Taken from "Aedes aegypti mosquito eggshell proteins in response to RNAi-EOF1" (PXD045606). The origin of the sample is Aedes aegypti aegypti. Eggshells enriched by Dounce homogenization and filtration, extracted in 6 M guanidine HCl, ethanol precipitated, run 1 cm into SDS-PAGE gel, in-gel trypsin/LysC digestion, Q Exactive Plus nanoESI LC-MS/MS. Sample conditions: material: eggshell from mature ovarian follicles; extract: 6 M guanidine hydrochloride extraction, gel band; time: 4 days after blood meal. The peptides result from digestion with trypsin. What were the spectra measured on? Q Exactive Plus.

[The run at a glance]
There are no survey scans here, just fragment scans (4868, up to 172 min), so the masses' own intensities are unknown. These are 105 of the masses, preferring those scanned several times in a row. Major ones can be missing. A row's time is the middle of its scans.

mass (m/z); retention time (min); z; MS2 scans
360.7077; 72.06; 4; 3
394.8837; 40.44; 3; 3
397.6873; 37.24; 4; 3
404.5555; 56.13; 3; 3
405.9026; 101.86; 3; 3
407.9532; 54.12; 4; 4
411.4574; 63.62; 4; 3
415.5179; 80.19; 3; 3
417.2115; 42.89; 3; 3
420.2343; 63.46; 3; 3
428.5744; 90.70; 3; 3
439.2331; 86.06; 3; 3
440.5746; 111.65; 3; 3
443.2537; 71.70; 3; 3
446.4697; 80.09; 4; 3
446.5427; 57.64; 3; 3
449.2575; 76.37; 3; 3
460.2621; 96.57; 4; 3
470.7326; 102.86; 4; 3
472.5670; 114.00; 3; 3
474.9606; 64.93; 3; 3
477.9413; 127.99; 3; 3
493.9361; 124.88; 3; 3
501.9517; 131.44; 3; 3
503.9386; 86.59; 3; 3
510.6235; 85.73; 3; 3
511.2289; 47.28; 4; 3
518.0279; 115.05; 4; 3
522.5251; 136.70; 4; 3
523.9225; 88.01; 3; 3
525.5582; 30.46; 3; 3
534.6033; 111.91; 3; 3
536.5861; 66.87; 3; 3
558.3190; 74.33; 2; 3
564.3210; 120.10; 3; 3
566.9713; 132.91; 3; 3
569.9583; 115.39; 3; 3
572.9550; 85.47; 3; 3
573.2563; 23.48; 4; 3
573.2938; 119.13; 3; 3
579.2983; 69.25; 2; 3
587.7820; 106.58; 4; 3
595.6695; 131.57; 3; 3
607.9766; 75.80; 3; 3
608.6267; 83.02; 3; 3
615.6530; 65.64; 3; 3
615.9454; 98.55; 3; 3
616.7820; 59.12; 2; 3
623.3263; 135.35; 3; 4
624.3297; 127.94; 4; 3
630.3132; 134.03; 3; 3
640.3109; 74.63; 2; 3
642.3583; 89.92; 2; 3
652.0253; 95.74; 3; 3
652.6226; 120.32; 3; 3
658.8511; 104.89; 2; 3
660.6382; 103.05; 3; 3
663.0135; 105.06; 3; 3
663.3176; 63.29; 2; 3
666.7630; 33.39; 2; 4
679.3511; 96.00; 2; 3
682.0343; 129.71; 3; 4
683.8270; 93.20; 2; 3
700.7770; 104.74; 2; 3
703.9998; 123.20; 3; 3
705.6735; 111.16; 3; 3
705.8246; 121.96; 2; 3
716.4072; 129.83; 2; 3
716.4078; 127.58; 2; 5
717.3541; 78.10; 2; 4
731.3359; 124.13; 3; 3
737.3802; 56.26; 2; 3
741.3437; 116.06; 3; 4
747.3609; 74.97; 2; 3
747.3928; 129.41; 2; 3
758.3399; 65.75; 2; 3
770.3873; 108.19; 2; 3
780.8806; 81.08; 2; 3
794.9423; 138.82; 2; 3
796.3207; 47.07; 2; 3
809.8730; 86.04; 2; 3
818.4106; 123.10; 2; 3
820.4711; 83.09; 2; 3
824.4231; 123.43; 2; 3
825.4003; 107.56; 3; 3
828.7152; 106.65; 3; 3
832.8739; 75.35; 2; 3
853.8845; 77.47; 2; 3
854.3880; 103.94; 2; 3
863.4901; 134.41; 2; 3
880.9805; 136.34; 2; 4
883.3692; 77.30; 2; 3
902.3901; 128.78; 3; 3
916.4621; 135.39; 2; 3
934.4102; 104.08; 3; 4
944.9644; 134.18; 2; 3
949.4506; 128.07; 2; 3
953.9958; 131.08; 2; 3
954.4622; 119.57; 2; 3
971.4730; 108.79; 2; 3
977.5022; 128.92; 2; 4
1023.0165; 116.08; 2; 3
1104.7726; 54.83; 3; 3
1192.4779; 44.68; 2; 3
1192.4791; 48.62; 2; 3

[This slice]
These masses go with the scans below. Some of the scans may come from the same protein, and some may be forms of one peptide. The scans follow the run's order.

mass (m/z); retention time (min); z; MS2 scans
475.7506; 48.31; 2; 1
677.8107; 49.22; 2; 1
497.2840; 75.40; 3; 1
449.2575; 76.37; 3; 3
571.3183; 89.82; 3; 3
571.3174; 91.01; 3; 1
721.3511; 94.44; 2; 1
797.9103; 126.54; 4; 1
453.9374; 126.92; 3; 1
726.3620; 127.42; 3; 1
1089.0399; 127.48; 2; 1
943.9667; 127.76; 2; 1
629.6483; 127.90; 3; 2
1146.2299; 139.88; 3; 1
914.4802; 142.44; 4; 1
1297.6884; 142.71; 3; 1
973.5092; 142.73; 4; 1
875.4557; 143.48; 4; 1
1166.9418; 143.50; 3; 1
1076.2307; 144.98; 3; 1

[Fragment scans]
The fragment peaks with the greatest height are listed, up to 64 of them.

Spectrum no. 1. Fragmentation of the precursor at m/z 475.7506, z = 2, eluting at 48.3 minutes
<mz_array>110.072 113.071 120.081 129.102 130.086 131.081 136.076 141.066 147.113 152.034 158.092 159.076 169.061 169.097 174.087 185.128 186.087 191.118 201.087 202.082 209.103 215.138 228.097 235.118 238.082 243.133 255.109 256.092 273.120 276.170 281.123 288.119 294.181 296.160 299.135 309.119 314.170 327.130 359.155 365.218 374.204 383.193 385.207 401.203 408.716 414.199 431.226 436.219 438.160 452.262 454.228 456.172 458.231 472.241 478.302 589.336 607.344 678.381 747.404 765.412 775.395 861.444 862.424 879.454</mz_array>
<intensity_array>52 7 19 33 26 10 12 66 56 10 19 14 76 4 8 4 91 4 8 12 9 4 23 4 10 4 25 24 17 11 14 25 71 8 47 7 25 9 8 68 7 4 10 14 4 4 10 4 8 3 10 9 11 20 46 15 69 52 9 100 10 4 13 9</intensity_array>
Fragment annotation: 147.113 [y1 +K], 294.181 [y2 +F], 365.218 [y3 +A], 478.302 [y4 +I], 607.344 [y5 +E], 678.381 [y6 +A], 765.412 [y7 +S], 879.454 [y8 +N], 186.087 [b2 +AN], 273.120 [b3 +S], 129.102 [y1-H2O], 130.086 [y1-NH3], 276.170 [y2-H2O], 589.336 [y5-H2O], 747.404 [y7-H2O], 374.204 [y7-H2O++], 861.444 [y8-H2O], 862.424 [y8-NH3], 431.226 [y8-H2O++], 169.061 [b2-NH3], 255.109 [b3-H2O], 256.092 [b3-NH3], 327.130 [b4-NH3], 456.172 [b5-NH3], 158.092 [a2], 131.081 [int SA-CO], 141.066 [int SA-H2O], 159.076 [int SA], 174.087 [int NS-CO], 185.128 [int IA], 201.087 [int AE], 202.082 [int NS], 215.138 [int EI-CO], 243.133 [int EI], 288.119 [int SAE], 296.160 [int AEI-H2O], 314.170 [int AEI], 385.207 [int AEIA], 401.203 [int SAEI], 120.081 [imm F]
Proposed sequence: ANSAEIAFK (confidence 99%)
From: Uncharacterized protein (110678777, A0A6I8U4P4)

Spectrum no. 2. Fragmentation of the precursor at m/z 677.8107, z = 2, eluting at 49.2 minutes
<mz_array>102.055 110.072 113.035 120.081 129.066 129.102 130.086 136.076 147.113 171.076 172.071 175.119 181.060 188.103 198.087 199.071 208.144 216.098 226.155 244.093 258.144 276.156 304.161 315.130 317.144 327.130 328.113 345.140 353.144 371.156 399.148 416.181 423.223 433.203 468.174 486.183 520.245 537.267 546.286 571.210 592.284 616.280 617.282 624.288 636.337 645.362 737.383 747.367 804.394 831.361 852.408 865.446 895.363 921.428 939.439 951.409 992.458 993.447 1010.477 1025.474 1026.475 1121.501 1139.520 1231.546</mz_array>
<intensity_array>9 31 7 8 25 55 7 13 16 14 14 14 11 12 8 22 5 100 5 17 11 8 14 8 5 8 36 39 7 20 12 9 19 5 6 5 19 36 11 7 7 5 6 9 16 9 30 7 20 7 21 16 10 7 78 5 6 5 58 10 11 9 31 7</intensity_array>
Fragment annotation: 147.113 [y1 +K], 276.156 [y2 +E], 423.223 [y3 +F], 537.267 [y4 +N], 636.337 [y5 +V], 737.383 [y6 +T], 852.408 [y7 +D], 939.439 [y8 +S], 1010.477 [y9 +A], 1139.520 [y10 +E], 216.098 [b2 +TN], 345.140 [b3 +E], 416.181 [b4 +A], 129.102 [y1-H2O], 130.086 [y1-NH3], 258.144 [y2-H2O], 520.245 [y4-NH3], 921.428 [y8-H2O], 992.458 [y9-H2O], 993.447 [y9-NH3], 1121.501 [y10-H2O], 198.087 [b2-H2O], 199.071 [b2-NH3], 327.130 [b3-H2O], 328.113 [b3-NH3], 399.148 [b4-NH3], 486.183 [b5-NH3], 188.103 [a2], 317.144 [a3], 244.093 [int NE], 315.130 [int NEA], 102.055 [imm E], 120.081 [imm F]
Proposed sequence: TNEASDTVNFEK (confidence 99%)
From: Uncharacterized protein (110678777, A0A6I8U4P4)

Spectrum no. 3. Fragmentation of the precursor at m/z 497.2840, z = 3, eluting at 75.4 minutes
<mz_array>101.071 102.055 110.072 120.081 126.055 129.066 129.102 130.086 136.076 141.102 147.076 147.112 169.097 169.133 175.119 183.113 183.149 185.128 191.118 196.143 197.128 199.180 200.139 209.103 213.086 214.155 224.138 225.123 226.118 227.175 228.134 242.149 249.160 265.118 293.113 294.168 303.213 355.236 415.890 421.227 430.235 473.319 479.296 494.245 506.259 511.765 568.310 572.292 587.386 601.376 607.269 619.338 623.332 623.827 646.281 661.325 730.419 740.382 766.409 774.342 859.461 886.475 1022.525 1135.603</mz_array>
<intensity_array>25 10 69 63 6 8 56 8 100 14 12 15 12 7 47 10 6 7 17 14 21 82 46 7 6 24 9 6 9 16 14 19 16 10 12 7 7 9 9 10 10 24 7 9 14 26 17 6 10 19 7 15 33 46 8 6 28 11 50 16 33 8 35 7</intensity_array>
Fragment annotation: 175.119 [y1 +R], 303.213 [y2 +K], 473.319 [y4 +GI], 601.376 [y5 +Q], 730.419 [y6 +E], 859.461 [y7 +E], 430.235 [y7++], 1022.525 [y8 +Y], 511.765 [y8++], 1135.603 [y9 +L], 568.310 [y9++], 227.175 [b2 +LI], 355.236 [b3 +Q], 200.139 [y3-NH3++], 421.227 [y7-H2O++], 623.332 [y10-H2O++], 623.827 [y10-NH3++], 199.180 [a2], 214.155 [int IQ-CO], 242.149 [int IQ], 265.118 [int YE-CO], 293.113 [int YE], 101.071 [imm Q], 102.055 [imm E], 136.076 [imm Y]
Proposed sequence: LIQLYEEQGIKR (confidence 99%)
From: Transaldolase (AaeL_AAEL009389, A0A1S4FM53)

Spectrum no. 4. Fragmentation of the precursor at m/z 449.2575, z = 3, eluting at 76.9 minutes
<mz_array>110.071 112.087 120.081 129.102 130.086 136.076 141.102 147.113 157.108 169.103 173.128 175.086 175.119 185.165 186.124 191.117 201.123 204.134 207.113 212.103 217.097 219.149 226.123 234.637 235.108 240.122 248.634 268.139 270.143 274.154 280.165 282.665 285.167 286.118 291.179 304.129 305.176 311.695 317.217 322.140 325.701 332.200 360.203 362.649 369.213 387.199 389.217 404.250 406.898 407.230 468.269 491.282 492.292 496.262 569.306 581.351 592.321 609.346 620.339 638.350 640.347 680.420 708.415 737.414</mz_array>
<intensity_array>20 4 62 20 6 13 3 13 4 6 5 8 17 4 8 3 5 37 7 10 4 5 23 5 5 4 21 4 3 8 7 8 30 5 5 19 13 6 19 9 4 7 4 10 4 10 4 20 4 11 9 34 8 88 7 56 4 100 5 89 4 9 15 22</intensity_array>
Fragment annotation: 147.113 [y1 +K], 204.134 [y2 +G], 317.217 [y3 +L], 404.250 [y4 +S], 491.282 [y5 +S], 638.350 [y6 +F], 737.414 [y7 +V], 369.213 [y7++], 285.167 [b2 +RQ], 496.262 [b4 +PN], 248.634 [b4++], 609.346 [b5 +L], 305.176 [b5++], 708.415 [b6 +V], 129.102 [y1-H2O], 130.086 [y1-NH3], 186.124 [y2-H2O], 620.339 [y6-H2O], 268.139 [b2-NH3], 240.122 [b4-NH3++], 592.321 [b5-NH3], 468.269 [a4], 581.351 [a5], 680.420 [a6], 173.128 [int SL-CO], 201.123 [int SL], 207.113 [int FS-CO], 212.103 [int PN], 217.097 [int FS-H2O], 235.108 [int FS], 304.129 [int FSS-H2O], 322.140 [int FSS], 112.087 [imm R-NH3], 120.081 [imm F]
Proposed sequence: RQPNLVFSSLGK (confidence 99%)
From: Uncharacterized protein (110678777, A0A6I8U4P4)

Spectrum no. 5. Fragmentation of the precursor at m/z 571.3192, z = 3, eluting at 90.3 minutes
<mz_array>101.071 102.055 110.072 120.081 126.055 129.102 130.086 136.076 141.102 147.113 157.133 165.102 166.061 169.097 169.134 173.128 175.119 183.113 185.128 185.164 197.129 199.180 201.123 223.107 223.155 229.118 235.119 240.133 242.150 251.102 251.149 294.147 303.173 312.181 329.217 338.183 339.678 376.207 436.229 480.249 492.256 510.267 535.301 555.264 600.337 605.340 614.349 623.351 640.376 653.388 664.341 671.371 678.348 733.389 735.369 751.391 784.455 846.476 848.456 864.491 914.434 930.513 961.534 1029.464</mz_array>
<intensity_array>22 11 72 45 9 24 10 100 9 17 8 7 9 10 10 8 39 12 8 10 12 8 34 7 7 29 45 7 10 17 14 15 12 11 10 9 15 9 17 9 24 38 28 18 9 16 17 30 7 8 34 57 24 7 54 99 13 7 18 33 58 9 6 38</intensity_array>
Fragment annotation: 147.113 [y1 +K], 294.147 [y2 +M(ox)], 480.249 [y4 +SV], 678.348 [y6 +PT], 339.678 [y6++], 735.369 [y7 +G], 848.456 [y8 +I], 961.534 [y9 +L], 251.149 [b2 +HL], 510.267 [b5 +TGT], 623.351 [b6 +I], 312.181 [b6++], 376.207 [b7++ +Q], 864.491 [b8 +L], 129.102 [y1-H2O], 130.086 [y1-NH3], 329.217 [y3-CH4SO], 614.349 [y6-CH4SO], 671.371 [y7-CH4SO], 784.455 [y8-CH4SO], 492.256 [b5-H2O], 605.340 [b6-H2O], 303.173 [b6-H2O++], 846.476 [b8-H2O], 223.155 [a2], 101.071 [imm Q], 110.072 [imm H]
Proposed sequence: HLTGTIQLIGPTSVM(ox)K (confidence 99%)
From: Uncharacterized protein (110678777, A0A6I8U4P4)

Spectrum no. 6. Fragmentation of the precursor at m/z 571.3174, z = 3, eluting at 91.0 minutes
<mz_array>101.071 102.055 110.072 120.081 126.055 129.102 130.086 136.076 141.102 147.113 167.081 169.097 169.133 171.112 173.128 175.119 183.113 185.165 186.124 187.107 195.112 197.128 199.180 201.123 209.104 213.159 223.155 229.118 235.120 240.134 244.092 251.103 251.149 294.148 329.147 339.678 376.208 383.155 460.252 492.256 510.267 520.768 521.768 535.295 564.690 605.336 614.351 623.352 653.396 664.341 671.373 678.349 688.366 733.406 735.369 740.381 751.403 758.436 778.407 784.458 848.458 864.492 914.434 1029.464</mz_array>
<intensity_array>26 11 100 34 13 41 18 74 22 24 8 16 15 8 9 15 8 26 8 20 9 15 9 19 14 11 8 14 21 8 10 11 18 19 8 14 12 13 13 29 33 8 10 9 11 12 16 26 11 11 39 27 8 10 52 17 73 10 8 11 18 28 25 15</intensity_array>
Same precursor as scan 5. Recurring here: that scan's b7++, b8, y1, y2, y6, y6++, y7 and y8.
Fragment annotation: 147.113 [y1 +K], 294.148 [y2 +M(ox)], 678.349 [y6], 339.678 [y6++], 735.369 [y7 +G], 848.458 [y8 +I], 251.149 [b2 +HL], 510.267 [b5 +TGT], 623.352 [b6 +I], 751.403 [b7 +Q], 376.208 [b7++], 864.492 [b8 +L], 129.102 [y1-H2O], 130.086 [y1-NH3], 614.351 [y6-CH4SO], 671.373 [y7-CH4SO], 784.458 [y8-CH4SO], 492.256 [b5-H2O], 605.336 [b6-H2O], 223.155 [a2], 169.097 [int SV-H2O], 171.112 [int IG], 187.107 [int SV], 101.071 [imm Q], 110.072 [imm H]
Proposed sequence: HLTGTIQLIGPTSVM(ox)K (confidence 99%)
From: Uncharacterized protein (110678777, A0A6I8U4P4)

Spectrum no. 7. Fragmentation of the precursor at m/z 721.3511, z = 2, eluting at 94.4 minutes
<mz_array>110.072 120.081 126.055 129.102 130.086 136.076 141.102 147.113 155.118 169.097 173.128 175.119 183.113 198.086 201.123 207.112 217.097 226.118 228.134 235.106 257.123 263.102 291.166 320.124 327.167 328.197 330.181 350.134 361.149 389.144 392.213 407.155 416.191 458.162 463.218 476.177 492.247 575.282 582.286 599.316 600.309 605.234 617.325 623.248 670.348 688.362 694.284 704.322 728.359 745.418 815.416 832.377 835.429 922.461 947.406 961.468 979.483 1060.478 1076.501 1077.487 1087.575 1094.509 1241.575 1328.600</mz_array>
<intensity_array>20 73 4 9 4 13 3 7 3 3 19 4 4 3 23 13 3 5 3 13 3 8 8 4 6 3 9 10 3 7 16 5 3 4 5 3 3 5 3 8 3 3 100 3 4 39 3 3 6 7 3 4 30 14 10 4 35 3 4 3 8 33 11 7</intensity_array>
Fragment annotation: 147.113 [y1 +K], 291.166 [y3 +GS], 392.213 [y4 +T], 617.325 [y6 +PQ], 688.362 [y7 +A], 835.429 [y8 +F], 922.461 [y9 +S], 979.483 [y10 +G], 1094.509 [y11 +D], 1241.575 [y12 +F], 1328.600 [y13 +S], 201.123 [b2 +LS], 463.218 [b4 +FD], 129.102 [y1-H2O], 130.086 [y1-NH3], 599.316 [y6-H2O], 670.348 [y7-H2O], 961.468 [y10-H2O], 1076.501 [y11-H2O], 1077.487 [y11-NH3], 183.113 [b2-H2O], 330.181 [b3-H2O], 173.128 [a2], 141.102 [int AP-CO], 169.097 [int AP], 207.112 [int SF-CO], 217.097 [int SF-H2O], 226.118 [int PQ], 235.106 [int SF], 263.102 [int FD], 320.124 [int FDG], 327.167 [int PQT], 350.134 [int SFD], 407.155 [int SFDG], 120.081 [imm F]
Proposed sequence: LSFDGSFAPQTGSK (confidence 99%)
From: AAEL001872-PA (AaeL_AAEL001872, Q17K02)

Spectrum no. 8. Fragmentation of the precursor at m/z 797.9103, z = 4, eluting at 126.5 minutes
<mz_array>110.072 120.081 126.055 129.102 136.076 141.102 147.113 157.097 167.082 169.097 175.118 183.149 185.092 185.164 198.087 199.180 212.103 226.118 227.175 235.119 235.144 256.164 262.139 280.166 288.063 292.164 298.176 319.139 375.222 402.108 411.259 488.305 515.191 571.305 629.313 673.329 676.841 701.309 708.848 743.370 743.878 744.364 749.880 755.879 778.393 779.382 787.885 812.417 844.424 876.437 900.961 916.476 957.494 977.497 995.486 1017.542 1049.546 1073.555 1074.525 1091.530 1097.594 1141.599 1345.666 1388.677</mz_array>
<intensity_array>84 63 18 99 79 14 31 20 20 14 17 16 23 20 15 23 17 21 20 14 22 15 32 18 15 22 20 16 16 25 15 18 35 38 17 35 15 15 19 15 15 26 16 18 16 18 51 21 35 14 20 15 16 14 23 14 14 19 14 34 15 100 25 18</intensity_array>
Fragment annotation: 147.113 [y1 +K], 262.139 [y2 +D], 375.222 [y3 +I], 488.305 [y4 +L], 916.476 [y7 +YQH], 1141.599 [y9 +PQ], 571.305 [y9++], 1345.666 [y11 +GM(ox)], 673.329 [y11++], 708.848 [y12++ +A], 744.364 [y13++ +A], 787.885 [y14++ +S], 844.424 [y15++ +L], 900.961 [y16++ +I], 957.494 [y17++ +L], 1049.546 [y19++ +PS], 876.437 [b8], 977.497 [b9 +T], 1091.530 [b10 +N], 129.102 [y1-H2O], 755.879 [y14-CH4SO++], 779.382 [y14-NH3++], 1074.525 [b10-NH3], 629.313 [b12-H2O++], 235.144 [a2], 157.097 [int PS-CO], 167.082 [int PS-H2O], 185.092 [int PS], 199.180 [int LI-CO], 212.103 [int NP], 226.118 [int PQ], 227.175 [int LI], 280.166 [int PSL-H2O], 292.164 [int YK], 298.176 [int PSL], 411.259 [int PSLI], 110.072 [imm H], 136.076 [imm Y]
Proposed sequence: VYKPTDATTNPSLILSAAGM(ox)PQYQHLIDK (confidence 99%)
From: Transaldolase (AaeL_AAEL009389, A0A1S4FM53)

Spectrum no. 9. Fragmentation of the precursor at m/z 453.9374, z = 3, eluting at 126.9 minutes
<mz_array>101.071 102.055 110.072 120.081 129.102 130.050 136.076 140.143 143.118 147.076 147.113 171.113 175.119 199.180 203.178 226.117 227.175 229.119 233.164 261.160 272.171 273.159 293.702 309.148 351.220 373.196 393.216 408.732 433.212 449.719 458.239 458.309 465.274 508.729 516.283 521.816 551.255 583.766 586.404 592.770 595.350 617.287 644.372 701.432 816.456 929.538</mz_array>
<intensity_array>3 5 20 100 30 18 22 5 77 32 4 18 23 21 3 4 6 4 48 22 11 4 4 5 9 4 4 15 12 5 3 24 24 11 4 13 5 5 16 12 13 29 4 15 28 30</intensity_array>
Fragment annotation: none
Proposed sequence: no reliable match

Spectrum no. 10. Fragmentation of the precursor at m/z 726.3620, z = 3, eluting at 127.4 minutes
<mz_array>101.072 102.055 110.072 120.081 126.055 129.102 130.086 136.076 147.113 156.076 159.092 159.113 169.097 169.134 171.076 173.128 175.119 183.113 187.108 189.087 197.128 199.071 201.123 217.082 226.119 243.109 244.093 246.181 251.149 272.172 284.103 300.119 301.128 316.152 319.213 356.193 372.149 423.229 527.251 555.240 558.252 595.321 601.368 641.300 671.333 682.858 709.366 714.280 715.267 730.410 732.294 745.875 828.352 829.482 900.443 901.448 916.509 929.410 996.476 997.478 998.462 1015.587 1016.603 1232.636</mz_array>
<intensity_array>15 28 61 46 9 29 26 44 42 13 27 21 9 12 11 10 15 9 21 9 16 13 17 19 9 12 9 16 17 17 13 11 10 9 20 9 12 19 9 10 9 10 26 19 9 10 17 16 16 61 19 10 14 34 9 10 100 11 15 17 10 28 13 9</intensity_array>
Fragment annotation: 147.113 [y1 +K], 246.181 [y2 +V], 601.368 [y5 +NQL], 730.410 [y6 +E], 829.482 [y7 +V], 916.509 [y8 +S], 1015.587 [y9 +V], 301.128 [b2 +WN], 732.294 [b6], 129.102 [y1-H2O], 130.086 [y1-NH3], 284.103 [b2-NH3], 714.280 [b6-H2O], 715.267 [b6-NH3], 828.352 [b7-NH3], 316.152 [int SEV], 356.193 [int NQL], 372.149 [int ENQ], 101.072 [imm Q], 102.055 [imm E], 159.092 [imm W]
Proposed sequence: WNTDNTLTSEVSVENQLVK (confidence 99%)
From: AAEL001872-PA (AaeL_AAEL001872, Q17K02)

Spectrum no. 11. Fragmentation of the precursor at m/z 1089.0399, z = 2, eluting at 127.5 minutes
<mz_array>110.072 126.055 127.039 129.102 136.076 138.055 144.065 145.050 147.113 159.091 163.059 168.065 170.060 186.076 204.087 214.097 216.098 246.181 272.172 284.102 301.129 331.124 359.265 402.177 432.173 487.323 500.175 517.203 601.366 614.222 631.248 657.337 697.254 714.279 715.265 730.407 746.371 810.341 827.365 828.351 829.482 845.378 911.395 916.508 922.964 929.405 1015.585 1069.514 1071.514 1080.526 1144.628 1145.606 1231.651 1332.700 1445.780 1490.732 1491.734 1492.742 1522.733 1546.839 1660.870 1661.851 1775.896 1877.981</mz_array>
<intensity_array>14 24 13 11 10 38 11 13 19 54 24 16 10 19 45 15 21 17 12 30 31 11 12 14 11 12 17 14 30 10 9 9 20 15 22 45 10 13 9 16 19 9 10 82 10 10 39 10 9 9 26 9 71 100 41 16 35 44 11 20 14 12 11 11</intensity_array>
The same neutral mass as scan 10, at another charge and at about the same time. Recurring here: scan 10's b2, y1, y2, y5, y6, y7, y8 and y9.
Fragment annotation: 147.113 [y1 +K], 246.181 [y2 +V], 359.265 [y3 +L], 487.323 [y4 +Q], 601.366 [y5 +N], 730.407 [y6 +E], 829.482 [y7 +V], 916.508 [y8 +S], 1015.585 [y9 +V], 1144.628 [y10 +E], 1231.651 [y11 +S], 1332.700 [y12 +T], 1445.780 [y13 +L], 1546.839 [y14 +T], 1660.870 [y15 +N], 1775.896 [y16 +D], 301.129 [b2 +WN], 402.177 [b3 +T], 517.203 [b4 +D], 631.248 [b5 +N], 845.378 [b7 +TL], 129.102 [y1-H2O], 284.102 [b2-NH3], 500.175 [b4-NH3], 614.222 [b5-NH3], 714.279 [b6-H2O], 715.265 [b6-NH3], 827.365 [b7-H2O], 828.351 [b7-NH3], 929.405 [b8-NH3], 1080.526 [parent-NH3++], 216.098 [int NT], 331.124 [int NTD], 432.173 [int TDNT], 159.091 [imm W]
Proposed sequence: WNTDNTLTSEVSVENQLVK (confidence 99%)
From: AAEL001872-PA (AaeL_AAEL001872, Q17K02)

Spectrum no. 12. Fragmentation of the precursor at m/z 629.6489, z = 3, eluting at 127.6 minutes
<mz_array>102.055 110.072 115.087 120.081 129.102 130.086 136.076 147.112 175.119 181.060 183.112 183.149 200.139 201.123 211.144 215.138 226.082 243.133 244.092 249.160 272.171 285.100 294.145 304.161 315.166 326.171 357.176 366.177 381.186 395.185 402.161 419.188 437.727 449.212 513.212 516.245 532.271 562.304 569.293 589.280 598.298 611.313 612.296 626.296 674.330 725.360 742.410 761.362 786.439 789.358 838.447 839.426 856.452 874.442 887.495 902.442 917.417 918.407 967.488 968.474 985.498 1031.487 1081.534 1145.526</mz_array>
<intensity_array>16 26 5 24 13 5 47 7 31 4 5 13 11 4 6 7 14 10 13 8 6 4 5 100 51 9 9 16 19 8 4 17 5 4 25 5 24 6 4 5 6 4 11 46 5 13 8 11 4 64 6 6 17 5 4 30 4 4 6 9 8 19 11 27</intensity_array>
Fragment annotation: 175.119 [y1 +R], 304.161 [y2 +E], 419.188 [y3 +D], 532.271 [y4 +L], 315.166 [y5++ +P], 742.410 [y6 +I], 856.452 [y7 +N], 985.498 [y8 +E], 366.177 [b3 +DLH], 513.212 [b4 +M(ox)], 626.296 [b5 +L], 789.358 [b6 +Y], 395.185 [b6++], 902.442 [b7 +I], 1031.487 [b8 +E], 516.245 [b8++], 1145.526 [b9 +N], 402.161 [y3-NH3], 611.313 [y5-H2O], 612.296 [y5-NH3], 838.447 [y7-H2O], 839.426 [y7-NH3], 967.488 [y8-H2O], 968.474 [y8-NH3], 449.212 [b4-CH4SO], 725.360 [b6-CH4SO], 1081.534 [b9-CH4SO], 201.123 [a2], 598.298 [a5], 761.362 [a6], 874.442 [a7], 183.149 [int IP-CO], 211.144 [int IP], 215.138 [int IE-CO], 226.082 [int EN-H2O], 243.133 [int IE], 244.092 [int EN], 285.100 [int HM(ox)], 326.171 [int PLD], 357.176 [int IEN], 102.055 [imm E], 110.072 [imm H], 136.076 [imm Y]
Proposed sequence: DLHM(ox)LYIENIPLDER (confidence 99%)
From: Uncharacterized protein (110678777, A0A6I8U4P4)

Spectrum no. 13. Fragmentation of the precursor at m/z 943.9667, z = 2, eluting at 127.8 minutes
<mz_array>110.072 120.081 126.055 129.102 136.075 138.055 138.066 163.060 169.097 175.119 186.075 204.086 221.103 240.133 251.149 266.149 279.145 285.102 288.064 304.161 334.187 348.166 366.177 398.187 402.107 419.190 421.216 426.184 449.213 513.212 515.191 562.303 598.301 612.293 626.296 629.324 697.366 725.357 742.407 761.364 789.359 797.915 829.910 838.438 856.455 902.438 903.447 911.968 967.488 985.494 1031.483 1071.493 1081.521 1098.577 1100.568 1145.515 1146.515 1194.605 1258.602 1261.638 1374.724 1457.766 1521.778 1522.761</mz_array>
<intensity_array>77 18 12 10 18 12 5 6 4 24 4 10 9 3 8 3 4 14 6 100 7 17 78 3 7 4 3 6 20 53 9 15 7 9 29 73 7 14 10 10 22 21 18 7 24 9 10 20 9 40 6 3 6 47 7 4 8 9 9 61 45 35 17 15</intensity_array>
The same neutral mass as scan 12, in a different charge state and at about the same time. The peaks in common include scan 12's b7, b8, y1, y2, y3, y6, y7 and y8.
Fragment annotation: 175.119 [y1 +R], 304.161 [y2 +E], 419.190 [y3 +D], 629.324 [y5 +PL], 742.407 [y6 +I], 856.455 [y7 +N], 985.494 [y8 +E], 1098.577 [y9 +I], 1261.638 [y10 +Y], 1374.724 [y11 +L], 829.910 [y13++ +HM(ox)], 366.177 [b3 +DLH], 513.212 [b4 +M(ox)], 626.296 [b5 +L], 789.359 [b6 +Y], 902.438 [b7 +I], 1031.483 [b8 +E], 1258.602 [b10 +NI], 612.293 [y5-NH3], 838.438 [y7-H2O], 967.488 [y8-H2O], 1457.766 [y12-CH4SO], 797.915 [y13-CH4SO++], 348.166 [b3-H2O], 449.213 [b4-CH4SO], 725.357 [b6-CH4SO], 598.301 [a5], 761.364 [a6], 911.968 [parent-CH4SO++], 251.149 [int LH], 285.102 [int HM(ox)], 398.187 [int LHM(ox)], 110.072 [imm H], 136.075 [imm Y], 903.447 [b7 iso1]
Proposed sequence: DLHM(ox)LYIENIPLDER (confidence 99%)
From: Uncharacterized protein (110678777, A0A6I8U4P4)

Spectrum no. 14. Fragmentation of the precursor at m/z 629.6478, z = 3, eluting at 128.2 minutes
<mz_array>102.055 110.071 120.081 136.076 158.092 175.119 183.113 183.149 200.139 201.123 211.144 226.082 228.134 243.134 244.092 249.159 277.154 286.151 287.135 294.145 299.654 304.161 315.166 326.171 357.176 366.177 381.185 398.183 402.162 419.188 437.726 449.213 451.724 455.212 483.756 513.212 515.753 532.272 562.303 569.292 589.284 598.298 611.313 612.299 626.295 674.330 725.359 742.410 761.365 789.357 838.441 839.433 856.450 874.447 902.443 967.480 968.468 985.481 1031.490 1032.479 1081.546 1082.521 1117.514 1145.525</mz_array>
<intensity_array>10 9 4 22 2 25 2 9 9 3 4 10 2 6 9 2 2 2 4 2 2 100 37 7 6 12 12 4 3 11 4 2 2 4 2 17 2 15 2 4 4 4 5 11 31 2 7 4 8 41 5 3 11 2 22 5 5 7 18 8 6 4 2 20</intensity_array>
The same neutral mass as scan 13, at another charge and at about the same time. Shared peaks include that scan's b6, b7, b8, y1, y2, y3, y6 and y7.
Fragment annotation: 175.119 [y1 +R], 304.161 [y2 +E], 419.188 [y3 +D], 532.272 [y4 +L], 315.166 [y5++ +P], 742.410 [y6 +I], 856.450 [y7 +N], 366.177 [b3 +DLH], 513.212 [b4 +M(ox)], 626.295 [b5 +L], 789.357 [b6 +Y], 902.443 [b7 +I], 451.724 [b7++], 1031.490 [b8 +E], 1145.525 [b9 +N], 158.092 [y1-NH3], 286.151 [y2-H2O], 287.135 [y2-NH3], 402.162 [y3-NH3], 611.313 [y5-H2O], 612.299 [y5-NH3], 838.441 [y7-H2O], 967.480 [y8-H2O], 968.468 [y8-NH3], 1081.546 [y9-NH3], 449.213 [b4-CH4SO], 725.359 [b6-CH4SO], 201.123 [a2], 598.298 [a5], 761.365 [a6], 874.447 [a7], 183.149 [int IP-CO], 200.139 [int NI-CO], 211.144 [int IP], 226.082 [int EN-H2O], 228.134 [int NI], 243.134 [int IE], 244.092 [int EN], 249.159 [int LY-CO], 277.154 [int LY], 326.171 [int PLD], 357.176 [int IEN], 398.183 [int LHM(ox)], 455.212 [int PLDE], 102.055 [imm E], 110.071 [imm H], 136.076 [imm Y]
Proposed sequence: DLHM(ox)LYIENIPLDER (confidence 99%)
From: Uncharacterized protein (110678777, A0A6I8U4P4)

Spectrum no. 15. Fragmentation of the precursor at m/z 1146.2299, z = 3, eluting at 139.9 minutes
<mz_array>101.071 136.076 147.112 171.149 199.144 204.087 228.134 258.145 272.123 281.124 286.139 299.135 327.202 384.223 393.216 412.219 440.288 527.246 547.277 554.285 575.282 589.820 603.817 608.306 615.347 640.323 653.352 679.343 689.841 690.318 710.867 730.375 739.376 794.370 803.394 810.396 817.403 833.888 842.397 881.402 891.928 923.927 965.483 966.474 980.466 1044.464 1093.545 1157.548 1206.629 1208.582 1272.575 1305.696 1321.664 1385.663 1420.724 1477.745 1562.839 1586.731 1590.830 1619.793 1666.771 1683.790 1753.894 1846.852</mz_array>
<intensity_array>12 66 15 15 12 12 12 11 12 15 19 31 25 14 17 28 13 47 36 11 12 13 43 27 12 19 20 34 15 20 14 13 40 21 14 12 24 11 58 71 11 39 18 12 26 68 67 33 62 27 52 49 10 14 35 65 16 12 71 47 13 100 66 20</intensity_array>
Fragment annotation: 147.112 [y1 +K], 393.216 [y3 +M(ox)V], 608.306 [y5 +SQ], 679.343 [y6 +A], 794.370 [y7 +D], 881.402 [y8 +S], 1044.464 [y9 +Y], 1157.548 [y10 +L], 1272.575 [y11 +D], 1385.663 [y12 +L], 1586.731 [y14 +SN], 1683.790 [y15 +P], 842.397 [y15++], 1846.852 [y16 +Y], 923.927 [y16++], 980.466 [y17++ +I], 199.144 [b2 +VV], 327.202 [b3 +Q], 440.288 [b4 +L], 965.483 [b8], 1093.545 [b9 +Q], 547.277 [b9++], 1206.629 [b10 +L], 603.817 [b10++], 1305.696 [b11 +V], 653.352 [b11++], 1420.724 [b12 +D], 710.867 [b12++], 1477.745 [b13 +G], 739.376 [b13++], 1590.830 [b14 +I], 1753.894 [b15 +Y], 615.347 [y6-CH4SO], 817.403 [y8-CH4SO], 1208.582 [y11-CH4SO], 1321.664 [y12-CH4SO], 1619.793 [y15-CH4SO], 1666.771 [y15-NH3], 810.396 [y15-CH4SO++], 833.888 [y15-NH3++], 891.928 [y16-CH4SO++], 730.375 [b13-H2O++], 171.149 [a2], 1562.839 [a14], 228.134 [int VQ], 272.123 [int VDG], 281.124 [int PSN-H2O], 286.139 [int DGI], 299.135 [int PSN], 412.219 [int PSNL], 527.246 [int PSNLD], 101.071 [imm Q], 136.076 [imm Y]
Proposed sequence: VVQLLC(cam)HDQLVDGIYPSNLDLYSDASQM(ox)VK (confidence 99%)
From: Uncharacterized protein (110678777, A0A6I8U4P4)

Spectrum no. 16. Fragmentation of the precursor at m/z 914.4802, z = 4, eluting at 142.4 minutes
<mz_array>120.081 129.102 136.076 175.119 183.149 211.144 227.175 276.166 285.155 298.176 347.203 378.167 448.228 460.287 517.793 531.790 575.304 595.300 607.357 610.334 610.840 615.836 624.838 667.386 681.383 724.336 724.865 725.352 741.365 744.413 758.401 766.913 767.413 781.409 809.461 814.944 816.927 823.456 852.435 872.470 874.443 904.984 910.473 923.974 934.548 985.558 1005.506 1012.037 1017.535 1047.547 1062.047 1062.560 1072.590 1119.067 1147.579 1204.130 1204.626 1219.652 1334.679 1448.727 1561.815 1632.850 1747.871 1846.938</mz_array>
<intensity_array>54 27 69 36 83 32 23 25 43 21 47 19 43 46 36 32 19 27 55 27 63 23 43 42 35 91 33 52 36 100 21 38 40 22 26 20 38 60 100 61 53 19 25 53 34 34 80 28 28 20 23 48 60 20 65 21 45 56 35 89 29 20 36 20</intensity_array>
Fragment annotation: 175.119 [y1 +R], 276.166 [y2 +T], 347.203 [y3 +A], 460.287 [y4 +L], 607.357 [y5 +F], 744.413 [y6 +H], 872.470 [y7 +Q], 985.558 [y8 +L], 1072.590 [y9 +S], 1219.652 [y10 +F], 610.334 [y10++], 1334.679 [y11 +D], 1448.727 [y12 +N], 724.865 [y12++], 1561.815 [y13 +I], 781.409 [y13++], 1632.850 [y14 +A], 816.927 [y14++], 1747.871 [y15 +D], 874.443 [y15++], 1846.938 [y16 +V], 923.974 [y16++], 1005.506 [y17++ +Y], 1062.047 [y18++ +L], 1119.067 [y19++ +N], 1147.579 [y20++ +G], 1204.130 [y21++ +I], 448.228 [b3 +RYQ], 595.300 [b4 +F], 724.336 [b5 +E], 852.435 [b6 +K], 1062.560 [b8 +PI], 531.790 [b8++], 575.304 [b9++ +S], 624.838 [b10++ +V], 681.383 [b11++ +I], 766.913 [b13++ +GN], 823.456 [b14++ +L], 904.984 [b15++ +Y], 1012.037 [b17++ +VD], 1047.547 [b18++ +A], 615.836 [b10-H2O++], 758.401 [b13-NH3++], 814.944 [b14-NH3++], 183.149 [int PI-CO], 211.144 [int PI], 285.155 [int IGN], 298.176 [int PIS], 378.167 [int YVD], 120.081 [imm F], 136.076 [imm Y], 767.413 [b13++ iso1], 1204.626 [y21++ iso1]
Proposed sequence: RYQFEKPISVIGNLYVDAINDFSLQHFLATR (confidence 99%)
From: Uncharacterized protein (110678777, A0A6I8U4P4)

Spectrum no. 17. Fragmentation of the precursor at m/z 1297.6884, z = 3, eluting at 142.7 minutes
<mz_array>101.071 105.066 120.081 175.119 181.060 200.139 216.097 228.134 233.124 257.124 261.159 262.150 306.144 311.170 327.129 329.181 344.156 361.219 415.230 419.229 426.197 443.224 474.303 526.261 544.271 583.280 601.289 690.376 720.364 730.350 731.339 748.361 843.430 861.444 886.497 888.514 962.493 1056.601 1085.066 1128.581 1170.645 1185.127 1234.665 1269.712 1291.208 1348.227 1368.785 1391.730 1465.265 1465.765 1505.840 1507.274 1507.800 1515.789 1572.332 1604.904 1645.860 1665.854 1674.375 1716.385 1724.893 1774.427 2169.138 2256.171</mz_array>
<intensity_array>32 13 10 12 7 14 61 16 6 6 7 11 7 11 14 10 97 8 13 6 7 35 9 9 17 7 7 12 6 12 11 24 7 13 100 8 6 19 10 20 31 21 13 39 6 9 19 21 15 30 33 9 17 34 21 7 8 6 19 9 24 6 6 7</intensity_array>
Fragment annotation: 175.119 [y1 +R], 262.150 [y2 +S], 361.219 [y3 +V], 474.303 [y4 +I], 690.376 [y6 +SE], 886.497 [y8 +PV], 1056.601 [y10 +GI], 1170.645 [y11 +N], 1269.712 [y12 +V], 1368.785 [y13 +V], 1505.840 [y14 +H], 1604.904 [y15 +V], 2169.138 [y20], 1085.066 [y20++], 2256.171 [y21 +S], 1128.581 [y21++], 1185.127 [y22++ +L], 1234.665 [y23++ +V], 1291.208 [y24++ +L], 1348.227 [y25++ +N], 1391.730 [y26++ +S], 1465.265 [y27++ +F], 1515.789 [y28++ +T], 1572.332 [y29++ +I], 1645.860 [y30++ +F], 1674.375 [y31++ +G], 1724.893 [y32++ +T], 1774.427 [y33++ +V], 216.097 [b2 +SQ], 344.156 [b3 +Q], 443.224 [b4 +V], 544.271 [b5 +T], 601.289 [b6 +G], 748.361 [b7 +F], 861.444 [b8 +I], 962.493 [b9 +T], 1507.274 [y28-NH3++], 1665.854 [y31-NH3++], 1716.385 [y32-NH3++], 327.129 [b3-NH3], 426.197 [b4-NH3], 526.261 [b5-H2O], 583.280 [b6-H2O], 730.350 [b7-H2O], 731.339 [b7-NH3], 843.430 [b8-H2O], 415.230 [a4], 720.364 [a7], 200.139 [int QV-CO], 228.134 [int QV], 257.124 [int QQ], 261.159 [int FI], 306.144 [int TGF], 311.170 [int QVT-H2O], 329.181 [int QVT], 419.229 [int TGFI], 101.071 [imm Q], 120.081 [imm F], 1465.765 [y27++ iso1]
Proposed sequence: SQQVTGFITFSNLVLSGEYNTVHVVNGIPVSEIVSR (confidence 90%)
From: Uncharacterized protein (110678777, A0A6I8U4P4)

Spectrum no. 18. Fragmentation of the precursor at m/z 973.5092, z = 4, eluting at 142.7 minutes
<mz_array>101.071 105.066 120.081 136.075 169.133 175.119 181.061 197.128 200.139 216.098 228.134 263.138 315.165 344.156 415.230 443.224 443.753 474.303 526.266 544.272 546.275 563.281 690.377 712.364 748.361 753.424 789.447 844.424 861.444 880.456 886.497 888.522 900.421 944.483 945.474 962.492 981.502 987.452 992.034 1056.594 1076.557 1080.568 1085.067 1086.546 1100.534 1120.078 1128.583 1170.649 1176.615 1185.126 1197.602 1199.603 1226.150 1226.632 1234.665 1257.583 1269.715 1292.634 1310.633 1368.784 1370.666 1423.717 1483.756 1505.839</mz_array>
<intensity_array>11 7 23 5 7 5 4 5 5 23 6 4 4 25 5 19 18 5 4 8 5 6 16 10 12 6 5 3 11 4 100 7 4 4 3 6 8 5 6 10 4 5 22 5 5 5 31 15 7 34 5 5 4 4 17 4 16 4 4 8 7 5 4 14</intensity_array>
The same neutral mass as scan 17, in a different charge state and at about the same time. The peaks in common include that scan's y11, y12, y13, y14, y20++, y21++, y22++ and y23++.
Fragment annotation: 175.119 [y1 +R], 474.303 [y4 +IVS], 690.377 [y6 +SE], 789.447 [y7 +V], 886.497 [y8 +P], 443.753 [y8++], 1056.594 [y10 +GI], 1170.649 [y11 +N], 1269.715 [y12 +V], 1368.784 [y13 +V], 1505.839 [y14 +H], 753.424 [y14++], 992.034 [y18++], 1085.067 [y20++ +GE], 1128.583 [y21++ +S], 1185.126 [y22++ +L], 1234.665 [y23++ +V], 216.098 [b2 +SQ], 344.156 [b3 +Q], 443.224 [b4 +V], 544.272 [b5 +T], 748.361 [b7 +GF], 861.444 [b8 +I], 962.492 [b9 +T], 1310.633 [b12 +FSN], 1423.717 [b13 +L], 1076.557 [y20-NH3++], 1120.078 [y21-NH3++], 1176.615 [y22-NH3++], 1226.150 [y23-NH3++], 526.266 [b5-H2O], 844.424 [b8-NH3], 944.483 [b9-H2O], 945.474 [b9-NH3], 1292.634 [b12-H2O], 415.230 [a4], 169.133 [int PV-CO], 197.128 [int PV], 200.139 [int QV-CO], 228.134 [int QV], 315.165 [int SNL], 101.071 [imm Q], 120.081 [imm F], 136.075 [imm Y]
Proposed sequence: SQQVTGFITFSNLVLSGEYNTVHVVNGIPVSEIVSR (confidence 99%)
From: Uncharacterized protein (110678777, A0A6I8U4P4)

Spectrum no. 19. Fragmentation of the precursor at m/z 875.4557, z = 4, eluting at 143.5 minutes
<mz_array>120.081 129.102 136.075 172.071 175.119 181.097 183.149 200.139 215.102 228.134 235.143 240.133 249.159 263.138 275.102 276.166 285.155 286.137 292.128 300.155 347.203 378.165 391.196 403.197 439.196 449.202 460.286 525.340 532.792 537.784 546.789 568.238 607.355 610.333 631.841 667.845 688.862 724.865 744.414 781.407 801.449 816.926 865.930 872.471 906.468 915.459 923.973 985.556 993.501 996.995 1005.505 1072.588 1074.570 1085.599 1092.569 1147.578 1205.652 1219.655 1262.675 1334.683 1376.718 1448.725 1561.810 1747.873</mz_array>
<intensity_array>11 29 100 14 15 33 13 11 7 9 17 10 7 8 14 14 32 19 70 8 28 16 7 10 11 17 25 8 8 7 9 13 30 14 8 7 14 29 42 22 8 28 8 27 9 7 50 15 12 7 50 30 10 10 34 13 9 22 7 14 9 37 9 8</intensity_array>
Relative to scan 16, this peptide measures about 156.10 Da lighter. Recurring here: scan 16's y12++, y13, y13++, y14++, y15, y16++, y17++ and y20++. Moved by the same mass, divided by the ion's charge: that scan's b3 to 292.128 (b2 here), b4 to 439.196 (b3 here), b5 to 568.238 (b4 here), b8 to 906.468 (b7 here), b10++ to 546.789 (b9++ here).
Fragment annotation: 175.119 [y1 +R], 276.166 [y2 +T], 347.203 [y3 +A], 460.286 [y4 +L], 607.355 [y5 +F], 744.414 [y6 +H], 872.471 [y7 +Q], 985.556 [y8 +L], 1072.588 [y9 +S], 1219.655 [y10 +F], 610.333 [y10++], 1334.683 [y11 +D], 667.845 [y11++], 1448.725 [y12 +N], 724.865 [y12++], 1561.810 [y13 +I], 781.407 [y13++], 816.926 [y14++ +A], 1747.873 [y15 +D], 923.973 [y16++ +V], 1005.505 [y17++ +Y], 1147.578 [y20++ +GNL], 292.128 [b2 +YQ], 439.196 [b3 +F], 568.238 [b4 +E], 906.468 [b7 +KPI], 993.501 [b8 +S], 1092.569 [b9 +V], 546.789 [b9++], 1205.652 [b10 +I], 1262.675 [b11 +G], 631.841 [b11++], 1376.718 [b12 +N], 688.862 [b12++], 865.930 [y15-NH3++], 915.459 [y16-NH3++], 996.995 [y17-NH3++], 275.102 [b2-NH3], 537.784 [b9-H2O++], 172.071 [int GN], 200.139 [int NL-CO], 215.102 [int VD], 228.134 [int NL], 235.143 [int YV-CO], 263.138 [int YV], 285.155 [int IGN], 286.137 [int VDA], 300.155 [int DAI], 378.165 [int YVD], 391.196 [int NLY], 449.202 [int YVDA], 120.081 [imm F], 136.075 [imm Y]
Proposed sequence: YQFEKPISVIGNLYVDAINDFSLQHFLATR (confidence 99%)
From: Uncharacterized protein (110678777, A0A6I8U4P4)

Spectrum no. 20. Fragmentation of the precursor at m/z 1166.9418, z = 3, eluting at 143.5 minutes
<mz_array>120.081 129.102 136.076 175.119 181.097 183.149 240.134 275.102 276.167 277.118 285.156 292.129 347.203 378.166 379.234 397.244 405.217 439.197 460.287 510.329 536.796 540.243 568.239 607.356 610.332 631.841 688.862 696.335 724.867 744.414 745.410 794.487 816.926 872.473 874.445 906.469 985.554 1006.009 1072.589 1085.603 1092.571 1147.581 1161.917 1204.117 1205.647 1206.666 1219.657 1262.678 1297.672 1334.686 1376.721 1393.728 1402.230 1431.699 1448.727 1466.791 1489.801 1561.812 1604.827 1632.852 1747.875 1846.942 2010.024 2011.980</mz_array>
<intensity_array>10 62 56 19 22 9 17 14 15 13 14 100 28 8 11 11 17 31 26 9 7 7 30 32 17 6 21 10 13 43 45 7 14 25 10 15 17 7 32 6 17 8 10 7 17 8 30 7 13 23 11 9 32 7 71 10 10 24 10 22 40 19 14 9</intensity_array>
The same neutral mass as scan 19, in a different charge state and at about the same time. Recurring here: scan 19's y10++, y11, y12, y12++, y13, y14++, y15 and y20++.
Fragment annotation: 175.119 [y1 +R], 276.167 [y2 +T], 347.203 [y3 +A], 460.287 [y4 +L], 607.356 [y5 +F], 744.414 [y6 +H], 872.473 [y7 +Q], 985.554 [y8 +L], 1072.589 [y9 +S], 536.796 [y9++], 1219.657 [y10 +F], 610.332 [y10++], 1334.686 [y11 +D], 1448.727 [y12 +N], 724.867 [y12++], 1561.812 [y13 +I], 1632.852 [y14 +A], 816.926 [y14++], 1747.875 [y15 +D], 874.445 [y15++], 1846.942 [y16 +V], 1147.581 [y20++], 1204.117 [y21++ +I], 1402.230 [y25++], 292.129 [b2 +YQ], 439.197 [b3 +F], 568.239 [b4 +E], 696.335 [b5 +K], 906.469 [b7 +PI], 1092.571 [b9 +SV], 1205.647 [b10 +I], 1262.678 [b11 +G], 631.841 [b11++], 1376.721 [b12 +N], 688.862 [b12++], 1489.801 [b13 +L], 745.410 [b13++], 1431.699 [y12-NH3], 1393.728 [y25-NH3++], 275.102 [b2-NH3], 540.243 [a4], 277.118 [int FE], 285.156 [int IGN], 378.166 [int YVD], 397.244 [int PISV], 510.329 [int PISVI], 120.081 [imm F], 136.076 [imm Y]
Proposed sequence: YQFEKPISVIGNLYVDAINDFSLQHFLATR (confidence 99%)
From: Uncharacterized protein (110678777, A0A6I8U4P4)

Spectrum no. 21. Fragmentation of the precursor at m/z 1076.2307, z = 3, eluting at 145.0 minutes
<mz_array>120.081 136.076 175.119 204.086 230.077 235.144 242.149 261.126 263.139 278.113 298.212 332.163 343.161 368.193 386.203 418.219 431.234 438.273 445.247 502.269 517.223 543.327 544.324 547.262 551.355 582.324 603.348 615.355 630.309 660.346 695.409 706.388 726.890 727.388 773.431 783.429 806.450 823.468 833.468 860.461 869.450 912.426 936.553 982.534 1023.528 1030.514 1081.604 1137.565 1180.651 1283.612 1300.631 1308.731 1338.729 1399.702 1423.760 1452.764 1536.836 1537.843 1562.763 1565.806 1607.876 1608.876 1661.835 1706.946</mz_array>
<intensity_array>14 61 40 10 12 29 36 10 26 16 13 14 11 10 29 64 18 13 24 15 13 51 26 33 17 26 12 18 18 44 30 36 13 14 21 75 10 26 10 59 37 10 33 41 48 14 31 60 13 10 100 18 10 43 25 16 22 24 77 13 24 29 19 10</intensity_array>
Fragment annotation: 175.119 [y1 +R], 418.219 [y3 +GW], 547.262 [y4 +E], 660.346 [y5 +L], 773.431 [y6 +I], 860.461 [y7 +S], 1023.528 [y8 +Y], 1137.565 [y9 +N], 1300.631 [y10 +Y], 1399.702 [y11 +V], 1562.763 [y12 +Y], 1661.835 [y13 +V], 242.149 [b2 +LQ], 386.203 [b4 +GS], 582.324 [b6 +PV], 695.409 [b7 +L], 823.468 [b8 +Q], 936.553 [b9 +I], 1338.729 [b13], 1452.764 [b14 +N], 1283.612 [y10-NH3], 368.193 [b4-H2O], 230.077 [int DN], 235.144 [int VY-CO], 263.139 [int VY], 278.113 [int YN], 343.161 [int DNL], 438.273 [int PVLQ], 551.355 [int PVLQI], 136.076 [imm Y]
Proposed sequence: LQGSPVLQISTVDNLVYVYNYSILEGWR (confidence 99%)
From: Uncharacterized protein (110678777, A0A6I8U4P4)

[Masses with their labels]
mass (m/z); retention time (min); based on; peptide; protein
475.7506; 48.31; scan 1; ANSAEIAFK; Uncharacterized protein (A0A6I8U4P4)
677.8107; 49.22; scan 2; TNEASDTVNFEK; Uncharacterized protein (A0A6I8U4P4)
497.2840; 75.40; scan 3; LIQLYEEQGIKR; Transaldolase (A0A1S4FM53)
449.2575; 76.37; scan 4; RQPNLVFSSLGK; Uncharacterized protein (A0A6I8U4P4)
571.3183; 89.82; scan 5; HLTGTIQLIGPTSVM(ox)K; Uncharacterized protein (A0A6I8U4P4)
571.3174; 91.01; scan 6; HLTGTIQLIGPTSVM(ox)K; Uncharacterized protein (A0A6I8U4P4)
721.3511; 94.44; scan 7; LSFDGSFAPQTGSK; AAEL001872-PA (Q17K02)
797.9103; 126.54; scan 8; VYKPTDATTNPSLILSAAGM(ox)PQYQHLIDK; Transaldolase (A0A1S4FM53)
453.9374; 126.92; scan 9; unassigned; -
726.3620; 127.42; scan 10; WNTDNTLTSEVSVENQLVK; AAEL001872-PA (Q17K02)
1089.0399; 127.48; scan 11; WNTDNTLTSEVSVENQLVK; AAEL001872-PA (Q17K02)
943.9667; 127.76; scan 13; DLHM(ox)LYIENIPLDER; Uncharacterized protein (A0A6I8U4P4)
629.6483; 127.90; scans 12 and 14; DLHM(ox)LYIENIPLDER; Uncharacterized protein (A0A6I8U4P4)
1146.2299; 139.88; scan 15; VVQLLC(cam)HDQLVDGIYPSNLDLYSDASQM(ox)VK; Uncharacterized protein (A0A6I8U4P4)
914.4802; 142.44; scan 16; RYQFEKPISVIGNLYVDAINDFSLQHFLATR; Uncharacterized protein (A0A6I8U4P4)
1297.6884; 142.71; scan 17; SQQVTGFITFSNLVLSGEYNTVHVVNGIPVSEIVSR; Uncharacterized protein (A0A6I8U4P4)
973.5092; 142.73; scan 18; SQQVTGFITFSNLVLSGEYNTVHVVNGIPVSEIVSR; Uncharacterized protein (A0A6I8U4P4)
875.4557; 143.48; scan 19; YQFEKPISVIGNLYVDAINDFSLQHFLATR; Uncharacterized protein (A0A6I8U4P4)
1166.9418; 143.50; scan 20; YQFEKPISVIGNLYVDAINDFSLQHFLATR; Uncharacterized protein (A0A6I8U4P4)
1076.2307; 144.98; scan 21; LQGSPVLQISTVDNLVYVYNYSILEGWR; Uncharacterized protein (A0A6I8U4P4)

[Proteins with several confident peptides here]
- Scans 1, 2, 4, 5, 6, 12, 13, 14, 15, 16, 17, 18, 19, 20 and 21: 10 peptides of Uncharacterized protein (110678777, A0A6I8U4P4). These scans cover residues 1326-1337, 1393-1422, 1424-1454, 1470-1505, 1518-1533, 1549-1557, 1621-1635, 1647-1658 and 1851-1878 of its 1890 residues.
- Scans 3 and 8: 2 peptides of Transaldolase (AaeL_AAEL009389, A0A1S4FM53). These scans cover residues 38-66 and 127-138 of its 333 residues.
- Scans 7, 10 and 11: 2 peptides of AAEL001872-PA (AaeL_AAEL001872, Q17K02). These scans cover residues 74-92 and 96-109 of its 282 residues.